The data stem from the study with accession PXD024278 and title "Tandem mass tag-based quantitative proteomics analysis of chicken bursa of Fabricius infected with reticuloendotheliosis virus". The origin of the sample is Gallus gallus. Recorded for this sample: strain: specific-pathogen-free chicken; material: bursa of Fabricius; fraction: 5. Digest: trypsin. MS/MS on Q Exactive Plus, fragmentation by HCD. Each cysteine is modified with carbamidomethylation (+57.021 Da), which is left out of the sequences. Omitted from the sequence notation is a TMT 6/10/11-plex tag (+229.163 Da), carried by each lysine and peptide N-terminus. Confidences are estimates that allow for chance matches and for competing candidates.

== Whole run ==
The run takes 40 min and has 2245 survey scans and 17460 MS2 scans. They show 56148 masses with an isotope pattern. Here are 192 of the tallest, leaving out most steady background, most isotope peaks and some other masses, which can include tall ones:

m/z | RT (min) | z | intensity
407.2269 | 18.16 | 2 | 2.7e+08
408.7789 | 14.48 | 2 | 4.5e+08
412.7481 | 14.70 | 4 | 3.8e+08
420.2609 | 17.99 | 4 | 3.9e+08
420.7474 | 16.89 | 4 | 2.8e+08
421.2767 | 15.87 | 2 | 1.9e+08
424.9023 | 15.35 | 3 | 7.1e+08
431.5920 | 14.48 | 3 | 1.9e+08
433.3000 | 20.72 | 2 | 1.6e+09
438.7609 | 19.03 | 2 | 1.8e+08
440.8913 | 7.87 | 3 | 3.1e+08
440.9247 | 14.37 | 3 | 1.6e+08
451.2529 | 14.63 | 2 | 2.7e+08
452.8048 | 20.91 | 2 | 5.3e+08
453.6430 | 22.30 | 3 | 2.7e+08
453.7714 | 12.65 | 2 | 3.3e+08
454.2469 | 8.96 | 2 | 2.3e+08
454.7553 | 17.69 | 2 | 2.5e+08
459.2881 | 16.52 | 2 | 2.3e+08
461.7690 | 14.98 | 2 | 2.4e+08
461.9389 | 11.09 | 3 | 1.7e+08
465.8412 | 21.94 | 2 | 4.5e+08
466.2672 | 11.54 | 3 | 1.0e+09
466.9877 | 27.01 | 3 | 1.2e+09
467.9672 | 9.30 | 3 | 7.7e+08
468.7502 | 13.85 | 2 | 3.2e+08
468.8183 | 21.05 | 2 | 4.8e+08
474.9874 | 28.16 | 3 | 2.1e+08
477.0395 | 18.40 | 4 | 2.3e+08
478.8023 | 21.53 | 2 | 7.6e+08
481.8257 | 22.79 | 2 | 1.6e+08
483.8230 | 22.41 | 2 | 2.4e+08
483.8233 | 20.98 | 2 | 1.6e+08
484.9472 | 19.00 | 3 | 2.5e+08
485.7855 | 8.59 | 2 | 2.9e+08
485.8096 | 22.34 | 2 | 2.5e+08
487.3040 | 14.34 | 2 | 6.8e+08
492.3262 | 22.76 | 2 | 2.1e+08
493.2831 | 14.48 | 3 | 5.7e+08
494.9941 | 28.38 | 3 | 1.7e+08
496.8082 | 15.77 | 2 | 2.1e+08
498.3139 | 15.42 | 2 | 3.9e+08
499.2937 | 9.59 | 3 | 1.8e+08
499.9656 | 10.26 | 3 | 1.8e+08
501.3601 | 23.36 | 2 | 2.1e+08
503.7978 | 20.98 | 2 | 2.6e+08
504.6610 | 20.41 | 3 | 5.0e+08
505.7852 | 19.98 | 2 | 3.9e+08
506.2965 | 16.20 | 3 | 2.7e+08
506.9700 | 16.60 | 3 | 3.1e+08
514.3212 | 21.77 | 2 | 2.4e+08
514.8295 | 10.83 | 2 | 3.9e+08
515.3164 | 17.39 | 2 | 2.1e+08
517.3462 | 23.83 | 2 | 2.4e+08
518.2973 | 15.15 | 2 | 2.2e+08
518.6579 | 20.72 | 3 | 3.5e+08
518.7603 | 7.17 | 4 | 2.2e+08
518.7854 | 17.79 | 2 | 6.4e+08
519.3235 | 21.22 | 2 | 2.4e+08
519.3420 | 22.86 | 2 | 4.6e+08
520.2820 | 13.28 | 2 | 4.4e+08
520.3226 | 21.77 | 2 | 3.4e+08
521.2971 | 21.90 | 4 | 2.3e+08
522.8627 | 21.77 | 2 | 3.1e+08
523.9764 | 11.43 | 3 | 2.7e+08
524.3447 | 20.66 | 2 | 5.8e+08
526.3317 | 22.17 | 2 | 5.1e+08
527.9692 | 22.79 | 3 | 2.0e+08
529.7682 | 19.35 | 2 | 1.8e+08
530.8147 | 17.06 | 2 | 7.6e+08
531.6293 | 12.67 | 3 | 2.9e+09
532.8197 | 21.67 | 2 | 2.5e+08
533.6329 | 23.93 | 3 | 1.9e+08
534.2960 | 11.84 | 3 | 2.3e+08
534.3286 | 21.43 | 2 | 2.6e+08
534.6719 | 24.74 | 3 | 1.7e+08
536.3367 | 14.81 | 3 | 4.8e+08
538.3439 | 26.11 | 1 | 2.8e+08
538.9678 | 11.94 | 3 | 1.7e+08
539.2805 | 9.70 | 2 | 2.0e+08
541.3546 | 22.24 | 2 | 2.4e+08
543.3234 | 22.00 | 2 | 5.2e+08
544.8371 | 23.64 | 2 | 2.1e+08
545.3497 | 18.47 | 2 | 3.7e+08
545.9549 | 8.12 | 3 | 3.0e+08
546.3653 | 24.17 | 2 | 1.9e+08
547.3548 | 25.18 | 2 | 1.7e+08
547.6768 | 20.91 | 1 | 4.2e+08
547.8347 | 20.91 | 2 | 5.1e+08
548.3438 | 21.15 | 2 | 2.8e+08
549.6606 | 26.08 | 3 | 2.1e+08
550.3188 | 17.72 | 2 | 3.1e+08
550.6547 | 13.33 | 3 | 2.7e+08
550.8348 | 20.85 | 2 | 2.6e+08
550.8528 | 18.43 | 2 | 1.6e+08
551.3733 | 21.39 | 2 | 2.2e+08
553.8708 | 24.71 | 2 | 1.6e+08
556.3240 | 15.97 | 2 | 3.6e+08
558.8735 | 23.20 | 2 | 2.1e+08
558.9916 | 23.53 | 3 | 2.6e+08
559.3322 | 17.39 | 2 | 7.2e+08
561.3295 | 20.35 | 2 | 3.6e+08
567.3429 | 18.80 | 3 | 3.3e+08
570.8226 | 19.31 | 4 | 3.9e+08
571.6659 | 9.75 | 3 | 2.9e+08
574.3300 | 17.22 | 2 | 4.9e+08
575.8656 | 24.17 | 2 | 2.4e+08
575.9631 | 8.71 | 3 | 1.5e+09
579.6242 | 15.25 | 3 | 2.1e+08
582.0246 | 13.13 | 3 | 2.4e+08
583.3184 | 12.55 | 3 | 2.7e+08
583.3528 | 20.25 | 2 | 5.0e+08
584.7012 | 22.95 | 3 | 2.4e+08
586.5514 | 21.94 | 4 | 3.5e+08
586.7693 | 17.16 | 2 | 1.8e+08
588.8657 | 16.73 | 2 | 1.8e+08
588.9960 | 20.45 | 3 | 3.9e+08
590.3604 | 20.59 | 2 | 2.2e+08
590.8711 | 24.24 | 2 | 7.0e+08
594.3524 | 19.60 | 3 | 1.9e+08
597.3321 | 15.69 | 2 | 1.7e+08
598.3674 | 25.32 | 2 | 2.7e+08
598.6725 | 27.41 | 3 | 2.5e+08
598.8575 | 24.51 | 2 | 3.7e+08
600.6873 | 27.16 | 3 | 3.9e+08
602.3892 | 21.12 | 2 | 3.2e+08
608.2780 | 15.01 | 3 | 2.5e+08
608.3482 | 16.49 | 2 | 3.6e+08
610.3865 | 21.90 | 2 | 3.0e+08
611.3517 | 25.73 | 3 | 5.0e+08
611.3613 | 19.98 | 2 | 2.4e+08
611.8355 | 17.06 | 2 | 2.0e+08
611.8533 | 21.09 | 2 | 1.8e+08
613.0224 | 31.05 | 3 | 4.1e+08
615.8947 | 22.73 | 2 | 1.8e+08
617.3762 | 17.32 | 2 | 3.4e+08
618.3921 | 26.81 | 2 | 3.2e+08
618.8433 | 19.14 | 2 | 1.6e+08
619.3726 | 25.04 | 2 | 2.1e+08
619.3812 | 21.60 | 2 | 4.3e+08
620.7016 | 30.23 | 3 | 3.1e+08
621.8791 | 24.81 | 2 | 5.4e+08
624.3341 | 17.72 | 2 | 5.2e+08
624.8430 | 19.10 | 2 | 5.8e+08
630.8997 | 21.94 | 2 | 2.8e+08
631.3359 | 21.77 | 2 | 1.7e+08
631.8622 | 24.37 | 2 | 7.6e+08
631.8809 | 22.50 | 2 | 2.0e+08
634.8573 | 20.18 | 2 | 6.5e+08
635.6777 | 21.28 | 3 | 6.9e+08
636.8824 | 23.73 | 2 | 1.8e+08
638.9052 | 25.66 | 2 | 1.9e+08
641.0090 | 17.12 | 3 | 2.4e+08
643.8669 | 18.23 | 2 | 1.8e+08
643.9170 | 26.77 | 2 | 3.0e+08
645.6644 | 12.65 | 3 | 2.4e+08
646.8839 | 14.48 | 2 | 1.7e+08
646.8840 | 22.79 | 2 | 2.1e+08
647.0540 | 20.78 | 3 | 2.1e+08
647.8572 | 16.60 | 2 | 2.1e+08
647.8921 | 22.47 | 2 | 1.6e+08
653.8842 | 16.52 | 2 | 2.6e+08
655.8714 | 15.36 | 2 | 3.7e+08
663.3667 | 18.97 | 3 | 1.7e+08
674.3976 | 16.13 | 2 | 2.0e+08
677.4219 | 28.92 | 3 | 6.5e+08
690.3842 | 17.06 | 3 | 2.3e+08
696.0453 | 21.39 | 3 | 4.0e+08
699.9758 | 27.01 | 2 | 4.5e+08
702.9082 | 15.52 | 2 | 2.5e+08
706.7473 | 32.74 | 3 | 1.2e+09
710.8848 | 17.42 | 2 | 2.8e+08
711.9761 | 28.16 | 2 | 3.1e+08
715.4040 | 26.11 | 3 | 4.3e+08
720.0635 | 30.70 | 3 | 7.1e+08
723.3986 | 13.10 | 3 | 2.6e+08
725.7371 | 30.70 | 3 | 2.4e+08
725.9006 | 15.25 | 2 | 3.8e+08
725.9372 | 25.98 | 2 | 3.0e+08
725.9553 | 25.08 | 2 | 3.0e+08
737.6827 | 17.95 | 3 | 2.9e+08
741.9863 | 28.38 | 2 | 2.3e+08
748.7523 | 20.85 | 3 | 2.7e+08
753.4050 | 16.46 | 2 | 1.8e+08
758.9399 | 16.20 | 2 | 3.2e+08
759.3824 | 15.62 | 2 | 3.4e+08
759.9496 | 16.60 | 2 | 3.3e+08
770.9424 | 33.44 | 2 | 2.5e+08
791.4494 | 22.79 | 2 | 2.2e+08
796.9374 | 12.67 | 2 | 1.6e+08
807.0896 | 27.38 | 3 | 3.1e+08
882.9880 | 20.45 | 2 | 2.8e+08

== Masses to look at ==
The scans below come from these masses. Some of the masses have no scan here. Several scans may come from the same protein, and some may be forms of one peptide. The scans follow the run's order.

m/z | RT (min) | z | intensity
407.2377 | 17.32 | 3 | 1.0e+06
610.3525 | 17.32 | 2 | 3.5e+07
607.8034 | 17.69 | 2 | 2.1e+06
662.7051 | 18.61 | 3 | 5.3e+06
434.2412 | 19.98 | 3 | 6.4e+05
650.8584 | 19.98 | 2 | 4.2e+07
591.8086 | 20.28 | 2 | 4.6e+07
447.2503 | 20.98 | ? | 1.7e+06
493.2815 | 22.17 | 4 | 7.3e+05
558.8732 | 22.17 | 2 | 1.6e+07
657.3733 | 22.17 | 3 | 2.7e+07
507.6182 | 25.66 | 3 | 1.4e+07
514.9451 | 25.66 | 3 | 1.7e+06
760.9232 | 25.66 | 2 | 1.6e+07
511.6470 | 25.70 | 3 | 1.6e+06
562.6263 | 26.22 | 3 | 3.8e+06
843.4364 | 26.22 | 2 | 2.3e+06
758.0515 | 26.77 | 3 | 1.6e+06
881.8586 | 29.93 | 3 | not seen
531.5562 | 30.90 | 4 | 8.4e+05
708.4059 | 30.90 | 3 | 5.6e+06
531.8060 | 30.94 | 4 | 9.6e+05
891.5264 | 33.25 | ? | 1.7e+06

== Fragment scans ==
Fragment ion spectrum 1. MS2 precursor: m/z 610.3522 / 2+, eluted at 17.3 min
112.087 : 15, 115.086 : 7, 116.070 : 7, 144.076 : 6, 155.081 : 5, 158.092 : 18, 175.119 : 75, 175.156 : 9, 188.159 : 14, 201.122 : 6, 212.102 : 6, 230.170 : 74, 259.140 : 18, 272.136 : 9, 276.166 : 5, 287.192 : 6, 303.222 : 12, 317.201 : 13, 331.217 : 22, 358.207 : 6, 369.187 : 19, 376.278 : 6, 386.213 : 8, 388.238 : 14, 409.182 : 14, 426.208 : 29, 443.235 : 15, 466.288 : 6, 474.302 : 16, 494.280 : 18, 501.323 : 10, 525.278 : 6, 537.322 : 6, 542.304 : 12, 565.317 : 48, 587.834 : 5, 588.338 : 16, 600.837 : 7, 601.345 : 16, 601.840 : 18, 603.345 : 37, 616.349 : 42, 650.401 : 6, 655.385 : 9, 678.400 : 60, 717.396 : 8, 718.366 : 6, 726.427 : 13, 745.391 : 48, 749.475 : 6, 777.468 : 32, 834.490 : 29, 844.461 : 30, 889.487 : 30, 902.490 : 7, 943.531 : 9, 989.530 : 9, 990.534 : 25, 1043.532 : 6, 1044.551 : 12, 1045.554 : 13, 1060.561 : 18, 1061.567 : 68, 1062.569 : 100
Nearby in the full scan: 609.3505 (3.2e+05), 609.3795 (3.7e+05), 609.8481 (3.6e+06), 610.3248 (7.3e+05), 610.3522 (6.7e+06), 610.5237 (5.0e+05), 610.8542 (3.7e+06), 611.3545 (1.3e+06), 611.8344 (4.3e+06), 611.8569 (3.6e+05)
Assignments:
m/z 175.12: y(1)
m/z 386.21: y(3)
m/z 443.24: y(4)
m/z 542.30: y(5)
m/z 655.39: y(6)
m/z 726.43: y(7)
m/z 889.49: y(8)
m/z 331.22: b(1)
m/z 494.28: b(2)
m/z 565.32: b(3)
m/z 678.40: b(4)
m/z 777.47: b(5)
m/z 834.49: b(6)
m/z 158.09: y(1)-NH3
m/z 272.14: y(2)-NH3
m/z 369.19: y(3)-NH3
m/z 426.21: y(4)-NH3
m/z 525.28: y(5)-NH3
m/z 303.22: a(1)
m/z 466.29: a(2)
m/z 537.32: a(3)
m/z 650.40: a(4)
m/z 749.48: a(5)
m/z 601.35: prec-H2O 2+
m/z 601.84: prec-NH3 2+
m/z 155.08: internal-GP
m/z 212.10: internal-PN
m/z 112.09: imm. R-NH3
m/z 230.17: cleaved tag
Sequences that fit:
1. TYALVGPNR (almost certain)
Source protein: NADH dehydrogenase [ubiquinone] 1 alpha subcomplex subunit 9, mitochondrial (NDUFA9, A0A8V0ZX57)

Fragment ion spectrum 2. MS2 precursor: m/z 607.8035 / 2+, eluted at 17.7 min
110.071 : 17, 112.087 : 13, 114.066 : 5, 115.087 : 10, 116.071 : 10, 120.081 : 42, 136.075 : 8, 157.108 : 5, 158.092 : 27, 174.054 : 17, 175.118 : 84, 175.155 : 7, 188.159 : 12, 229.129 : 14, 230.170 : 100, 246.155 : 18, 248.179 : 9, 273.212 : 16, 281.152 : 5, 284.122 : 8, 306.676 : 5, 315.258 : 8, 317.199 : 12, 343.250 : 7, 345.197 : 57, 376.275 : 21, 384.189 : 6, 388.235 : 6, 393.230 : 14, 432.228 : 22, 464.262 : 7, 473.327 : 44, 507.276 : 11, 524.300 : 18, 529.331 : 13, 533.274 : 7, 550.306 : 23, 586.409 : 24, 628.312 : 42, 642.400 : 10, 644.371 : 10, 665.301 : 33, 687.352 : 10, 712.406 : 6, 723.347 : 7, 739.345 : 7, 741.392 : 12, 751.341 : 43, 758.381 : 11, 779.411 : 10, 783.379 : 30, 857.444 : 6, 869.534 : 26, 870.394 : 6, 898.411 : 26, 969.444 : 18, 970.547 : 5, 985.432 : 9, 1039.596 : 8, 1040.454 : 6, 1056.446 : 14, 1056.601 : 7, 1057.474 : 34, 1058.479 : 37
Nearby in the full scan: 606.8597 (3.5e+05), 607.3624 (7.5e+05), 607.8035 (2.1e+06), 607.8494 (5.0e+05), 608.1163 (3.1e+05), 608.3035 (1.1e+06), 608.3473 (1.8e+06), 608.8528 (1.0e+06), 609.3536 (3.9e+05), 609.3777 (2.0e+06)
Assignments:
m/z 175.12: y(1)
m/z 246.16: y(2)
m/z 464.26: y(4)
m/z 783.38: y(6)
m/z 317.20: b(1)
m/z 432.23: b(2)
m/z 533.27: b(3)
m/z 751.34: b(4)
m/z 898.41: b(5)
m/z 969.44: b(6)
m/z 157.11: y(1)-H2O
m/z 158.09: y(1)-NH3
m/z 229.13: y(2)-NH3
m/z 665.30: y(5)-NH3
m/z 723.35: a(4)
m/z 112.09: imm. R-NH3
m/z 120.08: imm. F
m/z 230.17: cleaved tag
Sequences that fit:
1. SDTW[Dioxidation]FAAR (highly likely)
Source protein: Glyoxalase domain-containing protein 4 (GLOD4, A0A8V1AKQ0)

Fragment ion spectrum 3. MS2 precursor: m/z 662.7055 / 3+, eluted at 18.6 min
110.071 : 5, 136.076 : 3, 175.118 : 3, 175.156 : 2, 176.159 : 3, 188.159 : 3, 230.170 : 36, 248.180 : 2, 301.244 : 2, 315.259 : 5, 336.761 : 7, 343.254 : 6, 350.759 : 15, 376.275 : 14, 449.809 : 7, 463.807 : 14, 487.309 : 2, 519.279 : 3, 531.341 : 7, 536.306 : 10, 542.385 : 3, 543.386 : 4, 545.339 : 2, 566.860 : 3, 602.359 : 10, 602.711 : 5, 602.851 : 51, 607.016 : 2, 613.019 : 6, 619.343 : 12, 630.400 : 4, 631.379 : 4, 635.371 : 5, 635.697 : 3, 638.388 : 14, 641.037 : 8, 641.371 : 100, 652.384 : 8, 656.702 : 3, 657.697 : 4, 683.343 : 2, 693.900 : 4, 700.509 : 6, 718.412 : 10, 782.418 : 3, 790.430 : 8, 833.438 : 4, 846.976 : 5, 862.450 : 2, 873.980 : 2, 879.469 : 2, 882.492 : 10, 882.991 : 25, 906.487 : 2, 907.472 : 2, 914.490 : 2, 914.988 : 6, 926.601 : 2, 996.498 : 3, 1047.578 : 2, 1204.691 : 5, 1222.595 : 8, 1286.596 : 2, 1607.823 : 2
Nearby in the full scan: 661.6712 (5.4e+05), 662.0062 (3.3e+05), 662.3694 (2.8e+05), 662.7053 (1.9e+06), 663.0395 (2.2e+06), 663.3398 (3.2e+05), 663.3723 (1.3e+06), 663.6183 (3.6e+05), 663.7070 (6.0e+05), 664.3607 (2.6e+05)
Assignments:
m/z 376.28: y(1)
m/z 536.31: y(2)
m/z 683.34: y(3)
m/z 782.42: y(4)
m/z 1286.60: y(8)
m/z 343.25: b(1)
m/z 700.51: b(2)
m/z 350.76: b(2) 2+
m/z 926.60: b(4)
m/z 463.81: b(4) 2+
m/z 545.34: b(5) 2+
m/z 1204.69: b(6)
m/z 602.85: b(6) 2+
m/z 652.38: b(7) 2+
m/z 519.28: y(2)-NH3
m/z 619.34: y(3)-CH4SO
m/z 718.41: y(4)-CH4SO
m/z 833.44: y(5)-CH4SO
m/z 996.50: y(6)-CH4SO
m/z 1222.60: y(8)-CH4SO
m/z 315.26: a(1)
m/z 641.37: prec-CH4SO 3+
m/z 656.70: prec-H2O 3+
m/z 136.08: imm. Y
m/z 230.17: cleaved tag
Sequences that fit:
1. LKPEYDVM[Oxidation]CK (almost certain)
Source protein: Obg-like ATPase 1 (OLA1, Q5ZM25)

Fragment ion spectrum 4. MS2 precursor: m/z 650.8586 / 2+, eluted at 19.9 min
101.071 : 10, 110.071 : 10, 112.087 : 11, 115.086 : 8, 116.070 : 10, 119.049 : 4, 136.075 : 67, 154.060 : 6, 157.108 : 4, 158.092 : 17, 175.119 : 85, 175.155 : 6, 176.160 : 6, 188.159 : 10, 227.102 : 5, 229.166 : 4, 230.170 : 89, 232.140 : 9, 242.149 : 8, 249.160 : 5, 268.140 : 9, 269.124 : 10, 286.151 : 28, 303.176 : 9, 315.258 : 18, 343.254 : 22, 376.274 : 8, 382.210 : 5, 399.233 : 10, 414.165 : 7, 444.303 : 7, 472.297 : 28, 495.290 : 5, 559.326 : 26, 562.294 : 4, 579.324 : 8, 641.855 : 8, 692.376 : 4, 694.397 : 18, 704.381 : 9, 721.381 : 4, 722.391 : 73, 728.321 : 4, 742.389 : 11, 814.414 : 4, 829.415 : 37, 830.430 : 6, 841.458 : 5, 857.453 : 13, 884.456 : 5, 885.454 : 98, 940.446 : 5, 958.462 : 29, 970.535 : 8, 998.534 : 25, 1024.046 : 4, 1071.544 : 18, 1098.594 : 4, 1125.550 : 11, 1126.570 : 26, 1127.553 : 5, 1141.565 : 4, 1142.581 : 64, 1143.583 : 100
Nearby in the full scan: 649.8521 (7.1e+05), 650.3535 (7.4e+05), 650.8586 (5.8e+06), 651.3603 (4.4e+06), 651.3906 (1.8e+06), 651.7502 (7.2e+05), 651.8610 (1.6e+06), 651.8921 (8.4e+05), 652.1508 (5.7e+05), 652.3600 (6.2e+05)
Assignments:
m/z 175.12: y(1)
m/z 303.18: y(2)
m/z 579.32: y(4)
m/z 742.39: y(5)
m/z 829.42: y(6)
m/z 958.46: y(7)
m/z 343.25: b(1)
m/z 472.30: b(2)
m/z 559.33: b(3)
m/z 722.39: b(4)
m/z 885.45: b(5)
m/z 998.53: b(6)
m/z 157.11: y(1)-H2O
m/z 158.09: y(1)-NH3
m/z 286.15: y(2)-NH3
m/z 399.23: y(3)-NH3
m/z 562.29: y(4)-NH3
m/z 940.45: y(7)-H2O
m/z 704.38: b(4)-H2O
m/z 315.26: a(1)
m/z 444.30: a(2)
m/z 694.40: a(4)
m/z 857.45: a(5)
m/z 641.86: prec-H2O 2+
m/z 242.15: internal-IQ
m/z 414.17: internal-SYY
m/z 101.07: imm. Q
m/z 112.09: imm. R-NH3
m/z 136.08: imm. Y
m/z 230.17: cleaved tag
Sequences that fit:
1. LESYYIQR (almost certain)
Source protein: Beta-hexosaminidase (RCJMB04_30g17, Q5ZI46)

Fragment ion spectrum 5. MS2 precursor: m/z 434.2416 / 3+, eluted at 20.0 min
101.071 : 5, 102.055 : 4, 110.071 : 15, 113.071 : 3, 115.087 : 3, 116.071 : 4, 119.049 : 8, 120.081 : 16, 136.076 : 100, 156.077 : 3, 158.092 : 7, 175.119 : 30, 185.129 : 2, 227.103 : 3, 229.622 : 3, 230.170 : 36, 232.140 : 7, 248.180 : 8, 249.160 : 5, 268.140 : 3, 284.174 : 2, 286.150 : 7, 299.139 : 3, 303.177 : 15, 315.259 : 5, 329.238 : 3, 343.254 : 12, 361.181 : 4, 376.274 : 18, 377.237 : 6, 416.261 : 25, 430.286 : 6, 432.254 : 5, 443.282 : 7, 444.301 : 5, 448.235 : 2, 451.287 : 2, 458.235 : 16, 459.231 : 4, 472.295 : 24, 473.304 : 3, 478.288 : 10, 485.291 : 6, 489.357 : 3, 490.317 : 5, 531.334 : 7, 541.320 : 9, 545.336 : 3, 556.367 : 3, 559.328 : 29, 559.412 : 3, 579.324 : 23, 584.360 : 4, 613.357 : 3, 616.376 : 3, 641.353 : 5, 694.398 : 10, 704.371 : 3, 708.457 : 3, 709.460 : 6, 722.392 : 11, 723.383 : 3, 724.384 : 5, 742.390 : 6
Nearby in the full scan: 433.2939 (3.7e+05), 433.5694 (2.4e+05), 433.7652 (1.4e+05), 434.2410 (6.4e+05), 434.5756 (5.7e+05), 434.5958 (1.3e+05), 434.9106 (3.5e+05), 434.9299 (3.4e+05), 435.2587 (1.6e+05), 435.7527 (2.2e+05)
The same neutral mass as scan 4, in a different charge state and at about the same time. The peaks in common include that scan's b(1), b(2), b(3), b(4), y(1), y(2), y(4) and y(5).
Assignments:
m/z 175.12: y(1)
m/z 303.18: y(2)
m/z 416.26: y(3)
m/z 579.32: y(4)
m/z 742.39: y(5)
m/z 343.25: b(1)
m/z 472.30: b(2)
m/z 559.33: b(3)
m/z 722.39: b(4)
m/z 158.09: y(1)-NH3
m/z 286.15: y(2)-NH3
m/z 541.32: b(3)-H2O
m/z 315.26: a(1)
m/z 444.30: a(2)
m/z 531.33: a(3)
m/z 694.40: a(4)
m/z 101.07: imm. Q
m/z 102.06: imm. E
m/z 136.08: imm. Y
m/z 230.17: cleaved tag
Sequences that fit:
1. LESYYIQR (almost certain)
Source protein: Beta-hexosaminidase (RCJMB04_30g17, Q5ZI46)

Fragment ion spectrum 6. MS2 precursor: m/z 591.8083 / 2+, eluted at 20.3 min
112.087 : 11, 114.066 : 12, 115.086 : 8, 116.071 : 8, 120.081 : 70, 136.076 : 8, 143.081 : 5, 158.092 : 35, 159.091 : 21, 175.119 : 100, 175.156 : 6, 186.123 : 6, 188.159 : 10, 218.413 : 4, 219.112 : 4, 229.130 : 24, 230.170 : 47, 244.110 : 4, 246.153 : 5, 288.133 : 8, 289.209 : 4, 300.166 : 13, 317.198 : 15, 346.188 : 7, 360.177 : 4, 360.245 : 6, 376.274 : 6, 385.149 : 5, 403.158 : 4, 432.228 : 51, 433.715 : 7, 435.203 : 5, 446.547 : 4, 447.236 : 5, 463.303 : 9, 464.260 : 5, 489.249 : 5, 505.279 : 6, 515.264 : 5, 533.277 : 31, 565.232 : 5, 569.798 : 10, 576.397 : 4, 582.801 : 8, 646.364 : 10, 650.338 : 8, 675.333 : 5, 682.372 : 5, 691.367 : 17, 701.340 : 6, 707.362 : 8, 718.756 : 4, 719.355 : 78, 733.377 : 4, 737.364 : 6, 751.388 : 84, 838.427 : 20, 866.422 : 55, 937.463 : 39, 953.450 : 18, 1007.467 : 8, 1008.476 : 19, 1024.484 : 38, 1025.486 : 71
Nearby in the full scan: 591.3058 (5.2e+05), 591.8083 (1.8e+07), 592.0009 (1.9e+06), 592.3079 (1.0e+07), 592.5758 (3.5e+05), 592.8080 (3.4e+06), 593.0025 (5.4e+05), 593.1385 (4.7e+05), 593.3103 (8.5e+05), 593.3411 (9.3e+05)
Relative to scan 2, the neutral mass is about 31.99 Da lighter. The peaks in common include scan 2's b(1), b(2), b(3), y(1), y(2) and y(4). Moved by the same mass: scan 2's b(4) to 719.36, b(5) to 866.42, b(6) to 937.46, y(6) to 751.39.
Assignments:
m/z 175.12: y(1)
m/z 246.15: y(2)
m/z 464.26: y(4)
m/z 650.34: y(5)
m/z 751.39: y(6)
m/z 433.72: y(7) 2+
m/z 317.20: b(1)
m/z 432.23: b(2)
m/z 533.28: b(3)
m/z 719.36: b(4)
m/z 866.42: b(5)
m/z 937.46: b(6)
m/z 158.09: y(1)-NH3
m/z 229.13: y(2)-NH3
m/z 300.17: y(3)-NH3
m/z 447.24: y(4)-NH3
m/z 733.38: y(6)-H2O
m/z 515.26: b(3)-H2O
m/z 701.34: b(4)-H2O
m/z 289.21: a(1)
m/z 505.28: a(3)
m/z 838.43: a(5)
m/z 582.80: prec-H2O 2+
m/z 115.09: internal-AA-CO
m/z 143.08: internal-AA
m/z 219.11: internal-FA
m/z 288.13: internal-TW
m/z 385.15: internal-DTW-H2O
m/z 403.16: internal-DTW
m/z 435.20: internal-TWF
m/z 112.09: imm. R-NH3
m/z 120.08: imm. F
m/z 159.09: imm. W
m/z 230.17: cleaved tag
Sequences that fit:
1. SDTWFAAR (almost certain)
Source protein: Glyoxalase domain-containing protein 4 (GLOD4, A0A8V1AKQ0)

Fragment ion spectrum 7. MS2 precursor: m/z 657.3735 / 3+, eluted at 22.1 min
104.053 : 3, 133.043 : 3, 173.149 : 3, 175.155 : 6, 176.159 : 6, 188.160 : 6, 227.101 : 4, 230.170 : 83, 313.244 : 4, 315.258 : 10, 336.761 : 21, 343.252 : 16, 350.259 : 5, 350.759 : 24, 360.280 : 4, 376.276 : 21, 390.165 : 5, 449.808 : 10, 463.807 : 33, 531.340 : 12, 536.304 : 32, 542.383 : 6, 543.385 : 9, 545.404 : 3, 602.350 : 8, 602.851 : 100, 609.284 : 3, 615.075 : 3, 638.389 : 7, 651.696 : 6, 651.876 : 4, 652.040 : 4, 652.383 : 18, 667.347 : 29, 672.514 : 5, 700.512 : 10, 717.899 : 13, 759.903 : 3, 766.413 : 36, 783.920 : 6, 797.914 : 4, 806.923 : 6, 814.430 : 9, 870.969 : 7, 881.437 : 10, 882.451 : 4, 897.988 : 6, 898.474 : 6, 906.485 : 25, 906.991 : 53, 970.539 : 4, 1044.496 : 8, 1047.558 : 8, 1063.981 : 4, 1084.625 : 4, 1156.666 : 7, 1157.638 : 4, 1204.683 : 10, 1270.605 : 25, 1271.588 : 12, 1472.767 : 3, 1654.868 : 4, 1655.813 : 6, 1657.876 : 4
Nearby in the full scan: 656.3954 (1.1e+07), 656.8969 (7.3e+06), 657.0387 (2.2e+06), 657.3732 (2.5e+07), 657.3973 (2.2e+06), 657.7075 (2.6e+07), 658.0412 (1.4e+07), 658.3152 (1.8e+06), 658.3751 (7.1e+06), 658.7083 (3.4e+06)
Against scan 3, this peptide measures about 16.00 Da lighter. Shared peaks include that scan's b(2), b(2) 2+, b(4) 2+, b(6), b(6) 2+, b(7) 2+, y(1) and y(2). Moved by the same mass: that scan's y(3) to 667.35, y(4) to 766.41, y(8) to 1270.61.
Assignments:
m/z 376.28: y(1)
m/z 536.30: y(2)
m/z 667.35: y(3)
m/z 766.41: y(4)
m/z 881.44: y(5)
m/z 1044.50: y(6)
m/z 1270.61: y(8)
m/z 814.43: y(9) 2+
m/z 343.25: b(1)
m/z 700.51: b(2)
m/z 350.76: b(2) 2+
m/z 463.81: b(4) 2+
m/z 1204.68: b(6)
m/z 602.85: b(6) 2+
m/z 652.38: b(7) 2+
m/z 717.90: b(8) 2+
m/z 797.91: b(9) 2+
m/z 315.26: a(1)
m/z 672.51: a(2)
m/z 651.70: prec-NH3 3+
m/z 227.10: internal-PE
m/z 390.17: internal-PEY
m/z 104.05: imm. M
m/z 133.04: imm. C(cam)
m/z 230.17: cleaved tag
Sequences that fit:
1. LKPEYDVMCK (almost certain)
Source protein: Obg-like ATPase 1 (OLA1, Q5ZM25)

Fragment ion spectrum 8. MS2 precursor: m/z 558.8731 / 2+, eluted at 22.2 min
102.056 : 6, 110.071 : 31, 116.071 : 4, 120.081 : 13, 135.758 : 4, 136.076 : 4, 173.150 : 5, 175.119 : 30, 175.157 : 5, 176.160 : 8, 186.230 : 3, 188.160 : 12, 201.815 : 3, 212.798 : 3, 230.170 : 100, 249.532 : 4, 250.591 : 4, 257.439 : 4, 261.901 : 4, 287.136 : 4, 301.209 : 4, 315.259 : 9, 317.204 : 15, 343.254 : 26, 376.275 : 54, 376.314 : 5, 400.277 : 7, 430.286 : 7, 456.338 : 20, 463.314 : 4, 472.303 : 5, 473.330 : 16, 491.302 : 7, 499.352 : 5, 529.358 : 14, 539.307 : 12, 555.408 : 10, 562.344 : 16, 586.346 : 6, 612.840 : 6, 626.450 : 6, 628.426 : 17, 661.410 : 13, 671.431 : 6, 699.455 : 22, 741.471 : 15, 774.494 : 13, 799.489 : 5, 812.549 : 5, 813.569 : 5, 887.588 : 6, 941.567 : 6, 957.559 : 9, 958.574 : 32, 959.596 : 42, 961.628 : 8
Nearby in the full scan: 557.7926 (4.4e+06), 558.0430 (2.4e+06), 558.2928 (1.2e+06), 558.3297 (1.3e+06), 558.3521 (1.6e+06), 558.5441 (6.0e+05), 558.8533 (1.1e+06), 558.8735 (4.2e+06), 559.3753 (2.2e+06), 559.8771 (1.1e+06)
Assignments: -
Sequences that fit: unidentified

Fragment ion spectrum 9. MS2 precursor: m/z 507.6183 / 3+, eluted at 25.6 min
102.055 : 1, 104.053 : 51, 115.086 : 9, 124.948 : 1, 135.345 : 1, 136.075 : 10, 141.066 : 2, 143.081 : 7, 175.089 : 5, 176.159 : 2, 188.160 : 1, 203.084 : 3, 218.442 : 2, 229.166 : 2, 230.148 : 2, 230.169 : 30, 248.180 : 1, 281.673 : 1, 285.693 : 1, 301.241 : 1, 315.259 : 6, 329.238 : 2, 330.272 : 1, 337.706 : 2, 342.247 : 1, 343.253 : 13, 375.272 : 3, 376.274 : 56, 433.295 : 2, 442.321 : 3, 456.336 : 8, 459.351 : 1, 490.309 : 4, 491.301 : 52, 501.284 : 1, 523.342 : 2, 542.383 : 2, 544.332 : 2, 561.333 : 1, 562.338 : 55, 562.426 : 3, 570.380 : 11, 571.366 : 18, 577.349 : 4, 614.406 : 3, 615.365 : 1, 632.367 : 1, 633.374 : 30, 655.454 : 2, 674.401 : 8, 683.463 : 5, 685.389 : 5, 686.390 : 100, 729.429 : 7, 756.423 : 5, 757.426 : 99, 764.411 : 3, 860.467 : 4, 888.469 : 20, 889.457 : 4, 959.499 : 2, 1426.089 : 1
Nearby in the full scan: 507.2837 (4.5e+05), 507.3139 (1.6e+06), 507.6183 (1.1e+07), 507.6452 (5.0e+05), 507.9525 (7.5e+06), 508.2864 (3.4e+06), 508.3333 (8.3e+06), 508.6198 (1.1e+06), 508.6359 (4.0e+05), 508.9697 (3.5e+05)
Assignments:
m/z 376.27: y(1)
m/z 491.30: y(2)
m/z 562.34: y(3)
m/z 281.67: y(3) 2+
m/z 633.37: y(4)
m/z 764.41: y(5)
m/z 343.25: b(1)
m/z 456.34: b(2)
m/z 571.37: b(3)
m/z 686.39: b(4)
m/z 757.43: b(5)
m/z 888.47: b(6)
m/z 959.50: b(7)
m/z 544.33: y(3)-H2O
m/z 615.37: y(4)-H2O
m/z 315.26: a(1)
m/z 729.43: a(5)
m/z 860.47: a(6)
m/z 115.09: internal-AA-CO
m/z 143.08: internal-AA
m/z 175.09: internal-AM-CO
m/z 203.08: internal-AM
m/z 104.05: imm. M
m/z 230.17: cleaved tag
Sequences that fit:
1. LLDDAMAADK (almost certain)
Source protein: Glyoxalase domain-containing protein 4 (GLOD4, A0A8V1AKQ0)

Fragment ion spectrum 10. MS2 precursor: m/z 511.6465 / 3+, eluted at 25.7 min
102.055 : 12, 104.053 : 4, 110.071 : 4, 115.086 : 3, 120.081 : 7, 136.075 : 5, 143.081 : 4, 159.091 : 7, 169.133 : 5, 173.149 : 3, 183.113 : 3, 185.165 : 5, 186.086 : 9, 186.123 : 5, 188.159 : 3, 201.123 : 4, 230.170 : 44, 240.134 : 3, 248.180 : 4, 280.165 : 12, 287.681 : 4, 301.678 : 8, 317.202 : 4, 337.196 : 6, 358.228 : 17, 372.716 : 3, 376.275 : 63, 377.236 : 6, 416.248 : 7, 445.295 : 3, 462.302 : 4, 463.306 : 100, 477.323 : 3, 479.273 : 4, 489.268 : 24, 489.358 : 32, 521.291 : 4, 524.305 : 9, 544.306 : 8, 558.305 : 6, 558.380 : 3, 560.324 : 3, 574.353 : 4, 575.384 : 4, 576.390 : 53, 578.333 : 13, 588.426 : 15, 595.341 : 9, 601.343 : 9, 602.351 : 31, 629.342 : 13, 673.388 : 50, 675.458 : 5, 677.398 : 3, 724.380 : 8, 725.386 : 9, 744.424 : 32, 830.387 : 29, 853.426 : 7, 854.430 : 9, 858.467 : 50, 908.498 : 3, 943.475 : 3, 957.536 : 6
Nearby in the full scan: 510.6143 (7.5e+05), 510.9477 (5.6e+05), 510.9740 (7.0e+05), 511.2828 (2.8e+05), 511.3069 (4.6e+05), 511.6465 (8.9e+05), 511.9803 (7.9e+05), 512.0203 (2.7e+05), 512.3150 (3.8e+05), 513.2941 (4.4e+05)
Assignments:
m/z 376.28: y(1)
m/z 463.31: y(2)
m/z 576.39: y(3)
m/z 675.46: y(4)
m/z 358.23: b(1)
m/z 489.27: b(2)
m/z 602.35: b(3)
m/z 673.39: b(4)
m/z 744.42: b(5)
m/z 858.47: b(6)
m/z 957.54: b(7)
m/z 445.30: y(2)-H2O
m/z 558.38: y(3)-H2O
m/z 574.35: a(3)
m/z 115.09: internal-AA-CO
m/z 143.08: internal-AA
m/z 183.11: internal-LS-H2O
m/z 186.09: internal-AN
m/z 201.12: internal-LS
m/z 104.05: imm. M
m/z 230.17: cleaved tag
Sequences that fit:
1. QMIAANVLSK (almost certain)
Source protein: ATP-dependent RNA helicase DHX8 (DHX8, A0A8V0ZZF5)
Probably mixed in: FFAEEVDSK [z=3] - b(2) 524.31, y(3) 578.33, b(3) 595.34, y(4) 677.40, b(4) 724.38, b(5) 853.43

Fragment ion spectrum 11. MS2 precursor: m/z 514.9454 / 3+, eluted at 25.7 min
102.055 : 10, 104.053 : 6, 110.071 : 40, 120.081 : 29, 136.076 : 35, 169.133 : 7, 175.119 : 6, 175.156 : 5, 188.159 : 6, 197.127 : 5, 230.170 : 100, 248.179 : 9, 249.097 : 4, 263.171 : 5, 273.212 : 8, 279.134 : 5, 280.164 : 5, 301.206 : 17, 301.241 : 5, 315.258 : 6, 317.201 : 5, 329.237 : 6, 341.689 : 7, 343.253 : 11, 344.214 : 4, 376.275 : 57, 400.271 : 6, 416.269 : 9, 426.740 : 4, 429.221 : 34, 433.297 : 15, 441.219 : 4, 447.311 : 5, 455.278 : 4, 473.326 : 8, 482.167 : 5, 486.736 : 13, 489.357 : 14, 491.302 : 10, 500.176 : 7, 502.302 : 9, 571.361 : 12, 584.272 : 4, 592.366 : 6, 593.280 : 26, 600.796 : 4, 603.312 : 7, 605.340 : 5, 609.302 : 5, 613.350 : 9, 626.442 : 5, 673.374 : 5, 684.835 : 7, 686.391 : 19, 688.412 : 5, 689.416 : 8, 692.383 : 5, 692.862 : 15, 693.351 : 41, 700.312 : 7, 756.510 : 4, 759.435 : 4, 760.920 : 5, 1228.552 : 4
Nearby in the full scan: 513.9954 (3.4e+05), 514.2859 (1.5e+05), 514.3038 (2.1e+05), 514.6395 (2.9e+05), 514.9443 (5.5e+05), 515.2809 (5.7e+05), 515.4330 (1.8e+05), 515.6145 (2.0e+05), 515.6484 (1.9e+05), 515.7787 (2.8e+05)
Assignments: -
Sequences that fit: no reliable match

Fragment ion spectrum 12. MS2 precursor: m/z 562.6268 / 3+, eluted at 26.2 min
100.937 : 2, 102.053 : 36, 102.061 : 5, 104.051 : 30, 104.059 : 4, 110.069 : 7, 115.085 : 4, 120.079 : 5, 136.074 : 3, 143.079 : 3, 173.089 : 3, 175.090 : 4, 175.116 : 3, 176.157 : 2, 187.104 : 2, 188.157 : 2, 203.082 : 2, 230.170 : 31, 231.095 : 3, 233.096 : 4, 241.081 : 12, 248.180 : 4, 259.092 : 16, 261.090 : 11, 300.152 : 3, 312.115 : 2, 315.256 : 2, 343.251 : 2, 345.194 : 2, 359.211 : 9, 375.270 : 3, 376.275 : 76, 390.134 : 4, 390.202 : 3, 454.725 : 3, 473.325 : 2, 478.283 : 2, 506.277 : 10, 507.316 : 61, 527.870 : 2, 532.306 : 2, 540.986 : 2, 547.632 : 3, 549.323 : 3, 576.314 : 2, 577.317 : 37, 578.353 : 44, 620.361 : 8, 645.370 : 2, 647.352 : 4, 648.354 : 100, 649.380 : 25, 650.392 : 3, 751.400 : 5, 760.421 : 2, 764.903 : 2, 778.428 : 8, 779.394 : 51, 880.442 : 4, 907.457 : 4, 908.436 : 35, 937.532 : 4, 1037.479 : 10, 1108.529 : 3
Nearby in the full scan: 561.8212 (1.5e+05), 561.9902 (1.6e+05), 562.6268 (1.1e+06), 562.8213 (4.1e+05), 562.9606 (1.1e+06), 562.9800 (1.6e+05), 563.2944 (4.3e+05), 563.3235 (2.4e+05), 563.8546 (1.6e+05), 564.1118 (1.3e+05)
Assignments:
m/z 376.28: y(1)
m/z 507.32: y(2)
m/z 578.35: y(3)
m/z 778.43: y(5)
m/z 359.21: b(1)
m/z 506.28: b(2)
m/z 577.32: b(3)
m/z 648.35: b(4)
m/z 779.39: b(5)
m/z 908.44: b(6)
m/z 1037.48: b(7)
m/z 760.42: y(5)-H2O
m/z 478.28: a(2)
m/z 549.32: a(3)
m/z 620.36: a(4)
m/z 751.40: a(5)
m/z 880.44: a(6)
m/z 231.10: internal-EE-CO
m/z 233.10: internal-ME-CO
m/z 241.08: internal-EE-H2O
m/z 259.09: internal-EE
m/z 261.09: internal-ME
m/z 390.13: internal-MEE
m/z 102.05: imm. E
m/z 104.05: imm. M
m/z 120.08: imm. F
m/z 230.17: cleaved tag
Sequences that fit:
1. EFAAMEEAAMK (almost certain)
Source protein: WW domain-binding protein 4 (WBP4, Q5F457)

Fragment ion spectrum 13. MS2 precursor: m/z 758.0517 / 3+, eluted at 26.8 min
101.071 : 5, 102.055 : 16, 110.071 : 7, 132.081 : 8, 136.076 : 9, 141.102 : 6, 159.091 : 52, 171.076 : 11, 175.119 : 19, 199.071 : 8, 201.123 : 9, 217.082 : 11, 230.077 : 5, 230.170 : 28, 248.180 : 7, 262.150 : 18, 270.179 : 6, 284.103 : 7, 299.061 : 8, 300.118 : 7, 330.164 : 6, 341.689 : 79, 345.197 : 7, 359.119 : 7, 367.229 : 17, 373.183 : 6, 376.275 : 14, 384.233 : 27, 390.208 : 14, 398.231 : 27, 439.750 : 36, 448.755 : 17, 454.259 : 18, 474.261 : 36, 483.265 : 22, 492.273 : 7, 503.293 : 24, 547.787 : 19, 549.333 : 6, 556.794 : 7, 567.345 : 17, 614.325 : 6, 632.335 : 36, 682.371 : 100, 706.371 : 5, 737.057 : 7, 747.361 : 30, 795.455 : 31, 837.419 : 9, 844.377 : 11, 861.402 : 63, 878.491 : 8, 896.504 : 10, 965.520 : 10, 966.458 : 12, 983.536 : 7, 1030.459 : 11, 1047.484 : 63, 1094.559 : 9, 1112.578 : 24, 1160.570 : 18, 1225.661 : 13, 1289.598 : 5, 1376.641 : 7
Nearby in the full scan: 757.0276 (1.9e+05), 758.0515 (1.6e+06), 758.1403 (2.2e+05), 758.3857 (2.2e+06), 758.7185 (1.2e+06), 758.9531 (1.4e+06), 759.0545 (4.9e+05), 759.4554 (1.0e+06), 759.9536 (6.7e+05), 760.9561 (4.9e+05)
Assignments:
m/z 175.12: y(1)
m/z 262.15: y(2)
m/z 390.21: y(3)
m/z 503.29: y(4)
m/z 632.34: y(5)
m/z 747.36: y(6)
m/z 861.40: y(7)
m/z 1047.48: y(8)
m/z 1160.57: y(9)
m/z 1376.64: y(11)
m/z 367.23: b(1)
m/z 454.26: b(2)
m/z 567.35: b(3)
m/z 682.37: b(4)
m/z 341.69: b(4) 2+
m/z 795.46: b(5)
m/z 398.23: b(5) 2+
m/z 896.50: b(6)
m/z 448.76: b(6) 2+
m/z 983.54: b(7)
m/z 492.27: b(7) 2+
m/z 1112.58: b(8)
m/z 556.79: b(8) 2+
m/z 1225.66: b(9)
m/z 706.37: b(10) 2+
m/z 373.18: y(3)-NH3
m/z 614.33: y(5)-H2O
m/z 844.38: y(7)-NH3
m/z 1030.46: y(8)-NH3
m/z 549.33: b(3)-H2O
m/z 878.49: b(6)-H2O
m/z 439.75: b(6)-H2O 2+
m/z 965.52: b(7)-H2O
m/z 483.27: b(7)-H2O 2+
m/z 1094.56: b(8)-H2O
m/z 547.79: b(8)-H2O 2+
m/z 199.07: internal-SE-H2O
m/z 201.12: internal-SI
m/z 217.08: internal-SE
m/z 230.08: internal-ND
m/z 330.16: internal-DIT
m/z 359.12: internal-NDE
m/z 101.07: imm. Q
m/z 102.06: imm. E
m/z 110.07: imm. H
m/z 159.09: imm. W
m/z 230.17: cleaved tag
Sequences that fit:
1. HSIDITSELWNDELQSR (almost certain)
Source protein: Breast cancer metastasis-suppressor 1-like protein (BRMS1L, Q5ZLL9)

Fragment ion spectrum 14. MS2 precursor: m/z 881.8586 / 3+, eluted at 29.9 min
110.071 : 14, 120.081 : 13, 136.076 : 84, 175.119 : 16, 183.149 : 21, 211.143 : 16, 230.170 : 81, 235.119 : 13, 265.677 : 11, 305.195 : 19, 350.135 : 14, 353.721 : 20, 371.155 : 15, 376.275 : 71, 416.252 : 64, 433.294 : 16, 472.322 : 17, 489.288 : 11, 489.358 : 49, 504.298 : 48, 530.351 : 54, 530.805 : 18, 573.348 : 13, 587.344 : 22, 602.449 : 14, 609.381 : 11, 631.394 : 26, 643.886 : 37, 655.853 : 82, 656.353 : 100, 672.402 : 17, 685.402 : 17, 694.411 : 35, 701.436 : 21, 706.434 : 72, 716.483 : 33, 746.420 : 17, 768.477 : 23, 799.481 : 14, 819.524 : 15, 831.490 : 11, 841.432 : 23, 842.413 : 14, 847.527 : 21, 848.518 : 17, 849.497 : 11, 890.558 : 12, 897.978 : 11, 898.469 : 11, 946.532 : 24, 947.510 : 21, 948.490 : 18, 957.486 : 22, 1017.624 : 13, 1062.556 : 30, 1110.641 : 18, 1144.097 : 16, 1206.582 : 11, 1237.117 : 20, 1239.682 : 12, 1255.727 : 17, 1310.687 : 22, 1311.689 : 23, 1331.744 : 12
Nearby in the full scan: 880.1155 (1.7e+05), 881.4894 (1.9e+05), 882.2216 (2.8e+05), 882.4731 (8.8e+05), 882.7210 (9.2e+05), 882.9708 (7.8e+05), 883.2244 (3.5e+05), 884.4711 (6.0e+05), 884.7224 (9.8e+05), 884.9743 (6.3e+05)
Assignments:
m/z 376.28: y(1)
m/z 433.29: y(2)
m/z 530.35: y(3)
m/z 265.68: y(3) 2+
m/z 631.39: y(4)
m/z 746.42: y(5)
m/z 946.53: y(7)
m/z 1255.73: y(10)
m/z 831.49: b(3)
m/z 416.25: b(3) 2+
m/z 530.81: b(5) 2+
m/z 587.34: b(6) 2+
m/z 643.89: b(7) 2+
m/z 694.41: b(8) 2+
m/z 799.48: b(10) 2+
m/z 685.40: b(8)-H2O 2+
m/z 371.16: internal-DTPG
m/z 230.17: cleaved tag
Sequences that fit:
1. KEN[Deamidated]QTILTPLVSLDTPGK via the M+1 peak (more likely than not)
Source protein: Glyoxalase domain-containing protein 4 (GLOD4, A0A8V1AKQ0), if the peptide is right

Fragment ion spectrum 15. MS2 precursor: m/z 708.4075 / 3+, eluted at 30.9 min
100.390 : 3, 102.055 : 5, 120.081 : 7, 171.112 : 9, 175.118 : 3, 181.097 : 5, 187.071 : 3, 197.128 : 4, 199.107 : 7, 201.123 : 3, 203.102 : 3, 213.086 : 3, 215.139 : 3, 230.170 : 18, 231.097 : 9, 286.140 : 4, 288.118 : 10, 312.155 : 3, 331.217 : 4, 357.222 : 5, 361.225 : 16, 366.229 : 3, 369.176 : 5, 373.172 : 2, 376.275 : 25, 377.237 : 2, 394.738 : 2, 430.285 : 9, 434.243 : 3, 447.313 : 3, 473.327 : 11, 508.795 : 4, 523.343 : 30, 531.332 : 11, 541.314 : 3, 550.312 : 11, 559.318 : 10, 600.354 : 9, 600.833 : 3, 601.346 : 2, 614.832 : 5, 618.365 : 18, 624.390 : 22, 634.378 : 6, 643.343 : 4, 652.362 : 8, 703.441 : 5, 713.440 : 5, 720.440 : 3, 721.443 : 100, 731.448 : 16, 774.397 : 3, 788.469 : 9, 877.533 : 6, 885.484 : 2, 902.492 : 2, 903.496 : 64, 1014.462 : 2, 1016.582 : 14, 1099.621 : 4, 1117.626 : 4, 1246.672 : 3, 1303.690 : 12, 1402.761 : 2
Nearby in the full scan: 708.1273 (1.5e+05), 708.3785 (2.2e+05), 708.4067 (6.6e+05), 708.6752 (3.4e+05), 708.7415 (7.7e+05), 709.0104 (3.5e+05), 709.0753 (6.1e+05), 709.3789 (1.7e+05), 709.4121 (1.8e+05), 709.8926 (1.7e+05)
Assignments:
m/z 376.28: y(1)
m/z 523.34: y(2)
m/z 624.39: y(3)
m/z 721.44: y(4)
m/z 361.23: y(4) 2+
m/z 877.53: y(6)
m/z 331.22: b(1)
m/z 430.29: b(2)
m/z 531.33: b(3)
m/z 618.37: b(4)
m/z 731.45: b(5)
m/z 788.47: b(6)
m/z 903.50: b(7)
m/z 1016.58: b(8)
m/z 1117.63: b(9)
m/z 1246.67: b(10)
m/z 1303.69: b(11)
m/z 1402.76: b(12)
m/z 600.35: b(4)-H2O
m/z 713.44: b(5)-H2O
m/z 885.48: b(7)-H2O
m/z 1099.62: b(9)-H2O
m/z 171.11: internal-LG
m/z 181.10: internal-PT-H2O
m/z 187.07: internal-EG
m/z 197.13: internal-VP
m/z 199.11: internal-PT
m/z 201.12: internal-VT
m/z 203.10: internal-TE-CO
m/z 213.09: internal-TE-H2O
m/z 215.14: internal-LT
m/z 231.10: internal-TE
m/z 286.14: internal-LGD
m/z 288.12: internal-TEG
m/z 373.17: internal-SLGD
m/z 102.06: imm. E
m/z 120.08: imm. F
m/z 230.17: cleaved tag
Sequences that fit:
1. TVTSLGDLTEGVPTFK (almost certain)
Source protein: WW domain-binding protein 4 (WBP4, Q5F457)

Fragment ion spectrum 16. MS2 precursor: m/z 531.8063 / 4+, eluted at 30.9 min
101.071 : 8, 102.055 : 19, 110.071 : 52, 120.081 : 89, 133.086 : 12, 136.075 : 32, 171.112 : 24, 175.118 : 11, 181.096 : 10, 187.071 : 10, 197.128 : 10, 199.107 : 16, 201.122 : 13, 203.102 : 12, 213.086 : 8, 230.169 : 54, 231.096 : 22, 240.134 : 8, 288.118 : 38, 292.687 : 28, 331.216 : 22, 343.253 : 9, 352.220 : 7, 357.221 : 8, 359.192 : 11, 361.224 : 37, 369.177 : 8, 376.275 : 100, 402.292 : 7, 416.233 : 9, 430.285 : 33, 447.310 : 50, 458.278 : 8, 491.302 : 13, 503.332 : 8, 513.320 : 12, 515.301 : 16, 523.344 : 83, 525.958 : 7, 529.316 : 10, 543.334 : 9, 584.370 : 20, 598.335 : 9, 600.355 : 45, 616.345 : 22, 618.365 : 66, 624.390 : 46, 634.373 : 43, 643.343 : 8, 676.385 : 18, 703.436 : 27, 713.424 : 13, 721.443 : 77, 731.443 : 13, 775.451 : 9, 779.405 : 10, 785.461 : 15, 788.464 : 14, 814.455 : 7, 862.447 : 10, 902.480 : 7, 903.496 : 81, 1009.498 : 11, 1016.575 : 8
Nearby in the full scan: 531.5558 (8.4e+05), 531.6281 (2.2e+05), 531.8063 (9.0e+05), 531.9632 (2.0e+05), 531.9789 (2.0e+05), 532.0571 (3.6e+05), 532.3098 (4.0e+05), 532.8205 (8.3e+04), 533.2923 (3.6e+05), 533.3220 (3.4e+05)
Assignments:
m/z 376.28: y(1)
m/z 523.34: y(2)
m/z 624.39: y(3)
m/z 721.44: y(4)
m/z 361.22: y(4) 2+
m/z 331.22: b(1)
m/z 430.29: b(2)
m/z 618.37: b(4)
m/z 731.44: b(5)
m/z 788.46: b(6)
m/z 903.50: b(7)
m/z 1016.58: b(8)
m/z 703.44: y(4)-H2O
m/z 352.22: y(4)-H2O 2+
m/z 513.32: b(3)-H2O
m/z 600.36: b(4)-H2O
m/z 402.29: a(2)
m/z 503.33: a(3)
m/z 171.11: internal-LG
m/z 181.10: internal-PT-H2O
m/z 187.07: internal-EG
m/z 197.13: internal-VP
m/z 199.11: internal-PT
m/z 201.12: internal-VT
m/z 203.10: internal-TE-CO
m/z 213.09: internal-TE-H2O
m/z 231.10: internal-TE
m/z 288.12: internal-TEG
m/z 359.19: internal-TSLG
m/z 102.06: imm. E
m/z 120.08: imm. F
m/z 230.17: cleaved tag
Sequences that fit:
1. TVTSLGDLTEGVPTFK via the M+1 peak (almost certain)
Source protein: WW domain-binding protein 4 (WBP4, Q5F457)

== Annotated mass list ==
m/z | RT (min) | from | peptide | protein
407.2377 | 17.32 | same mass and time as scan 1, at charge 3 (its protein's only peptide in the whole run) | TYALVGPNR | NDUFA9 (rests on one peptide)
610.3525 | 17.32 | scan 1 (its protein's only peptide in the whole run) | TYALVGPNR | NDUFA9 (rests on one peptide)
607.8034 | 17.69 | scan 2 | SDTW[Dioxidation]FAAR | GLOD4
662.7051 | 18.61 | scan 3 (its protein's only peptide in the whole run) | LKPEYDVM[Oxidation]CK | OLA1 (rests on one peptide)
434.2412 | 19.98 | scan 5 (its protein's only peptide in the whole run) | LESYYIQR | Beta-hexosaminidase (Q5ZI46) (rests on one peptide)
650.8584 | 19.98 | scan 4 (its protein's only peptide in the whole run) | LESYYIQR | Beta-hexosaminidase (Q5ZI46) (rests on one peptide)
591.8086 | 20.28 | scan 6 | SDTWFAAR | GLOD4
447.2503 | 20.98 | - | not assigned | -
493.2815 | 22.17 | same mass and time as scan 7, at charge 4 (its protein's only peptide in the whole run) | LKPEYDVMCK | OLA1 (rests on one peptide)
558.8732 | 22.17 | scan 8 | not assigned | -
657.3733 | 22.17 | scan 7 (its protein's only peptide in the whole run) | LKPEYDVMCK | OLA1 (rests on one peptide)
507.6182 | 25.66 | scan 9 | LLDDAMAADK | GLOD4
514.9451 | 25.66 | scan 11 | not assigned | -
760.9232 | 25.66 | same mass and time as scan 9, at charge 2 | LLDDAMAADK | GLOD4
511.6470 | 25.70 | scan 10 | QMIAANVLSK | DHX8
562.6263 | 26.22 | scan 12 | EFAAMEEAAMK | WBP4
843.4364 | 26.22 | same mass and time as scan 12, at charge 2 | EFAAMEEAAMK | WBP4
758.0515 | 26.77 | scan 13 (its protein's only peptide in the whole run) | HSIDITSELWNDELQSR | BRMS1L (rests on one peptide)
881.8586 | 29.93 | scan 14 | KEN[Deamidated]QTILTPLVSLDTPGK via the M+1 peak (uncertain) | GLOD4, if the peptide is right
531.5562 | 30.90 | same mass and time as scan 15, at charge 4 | TVTSLGDLTEGVPTFK | WBP4
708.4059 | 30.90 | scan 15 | TVTSLGDLTEGVPTFK | WBP4
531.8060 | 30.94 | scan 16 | TVTSLGDLTEGVPTFK via the M+1 peak | WBP4
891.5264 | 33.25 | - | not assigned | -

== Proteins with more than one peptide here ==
- Scans 2, 6 and 9: 2 peptides of Glyoxalase domain-containing protein 4 (GLOD4, A0A8V1AKQ0). These scans cover residues 286-303 of its 310 residues. Scan 14 may belong here too.
- Scans 12, 15 and 16: 2 peptides of WW domain-binding protein 4 (WBP4, Q5F457). These scans cover residues 64-74 and 364-379 of its 398 residues.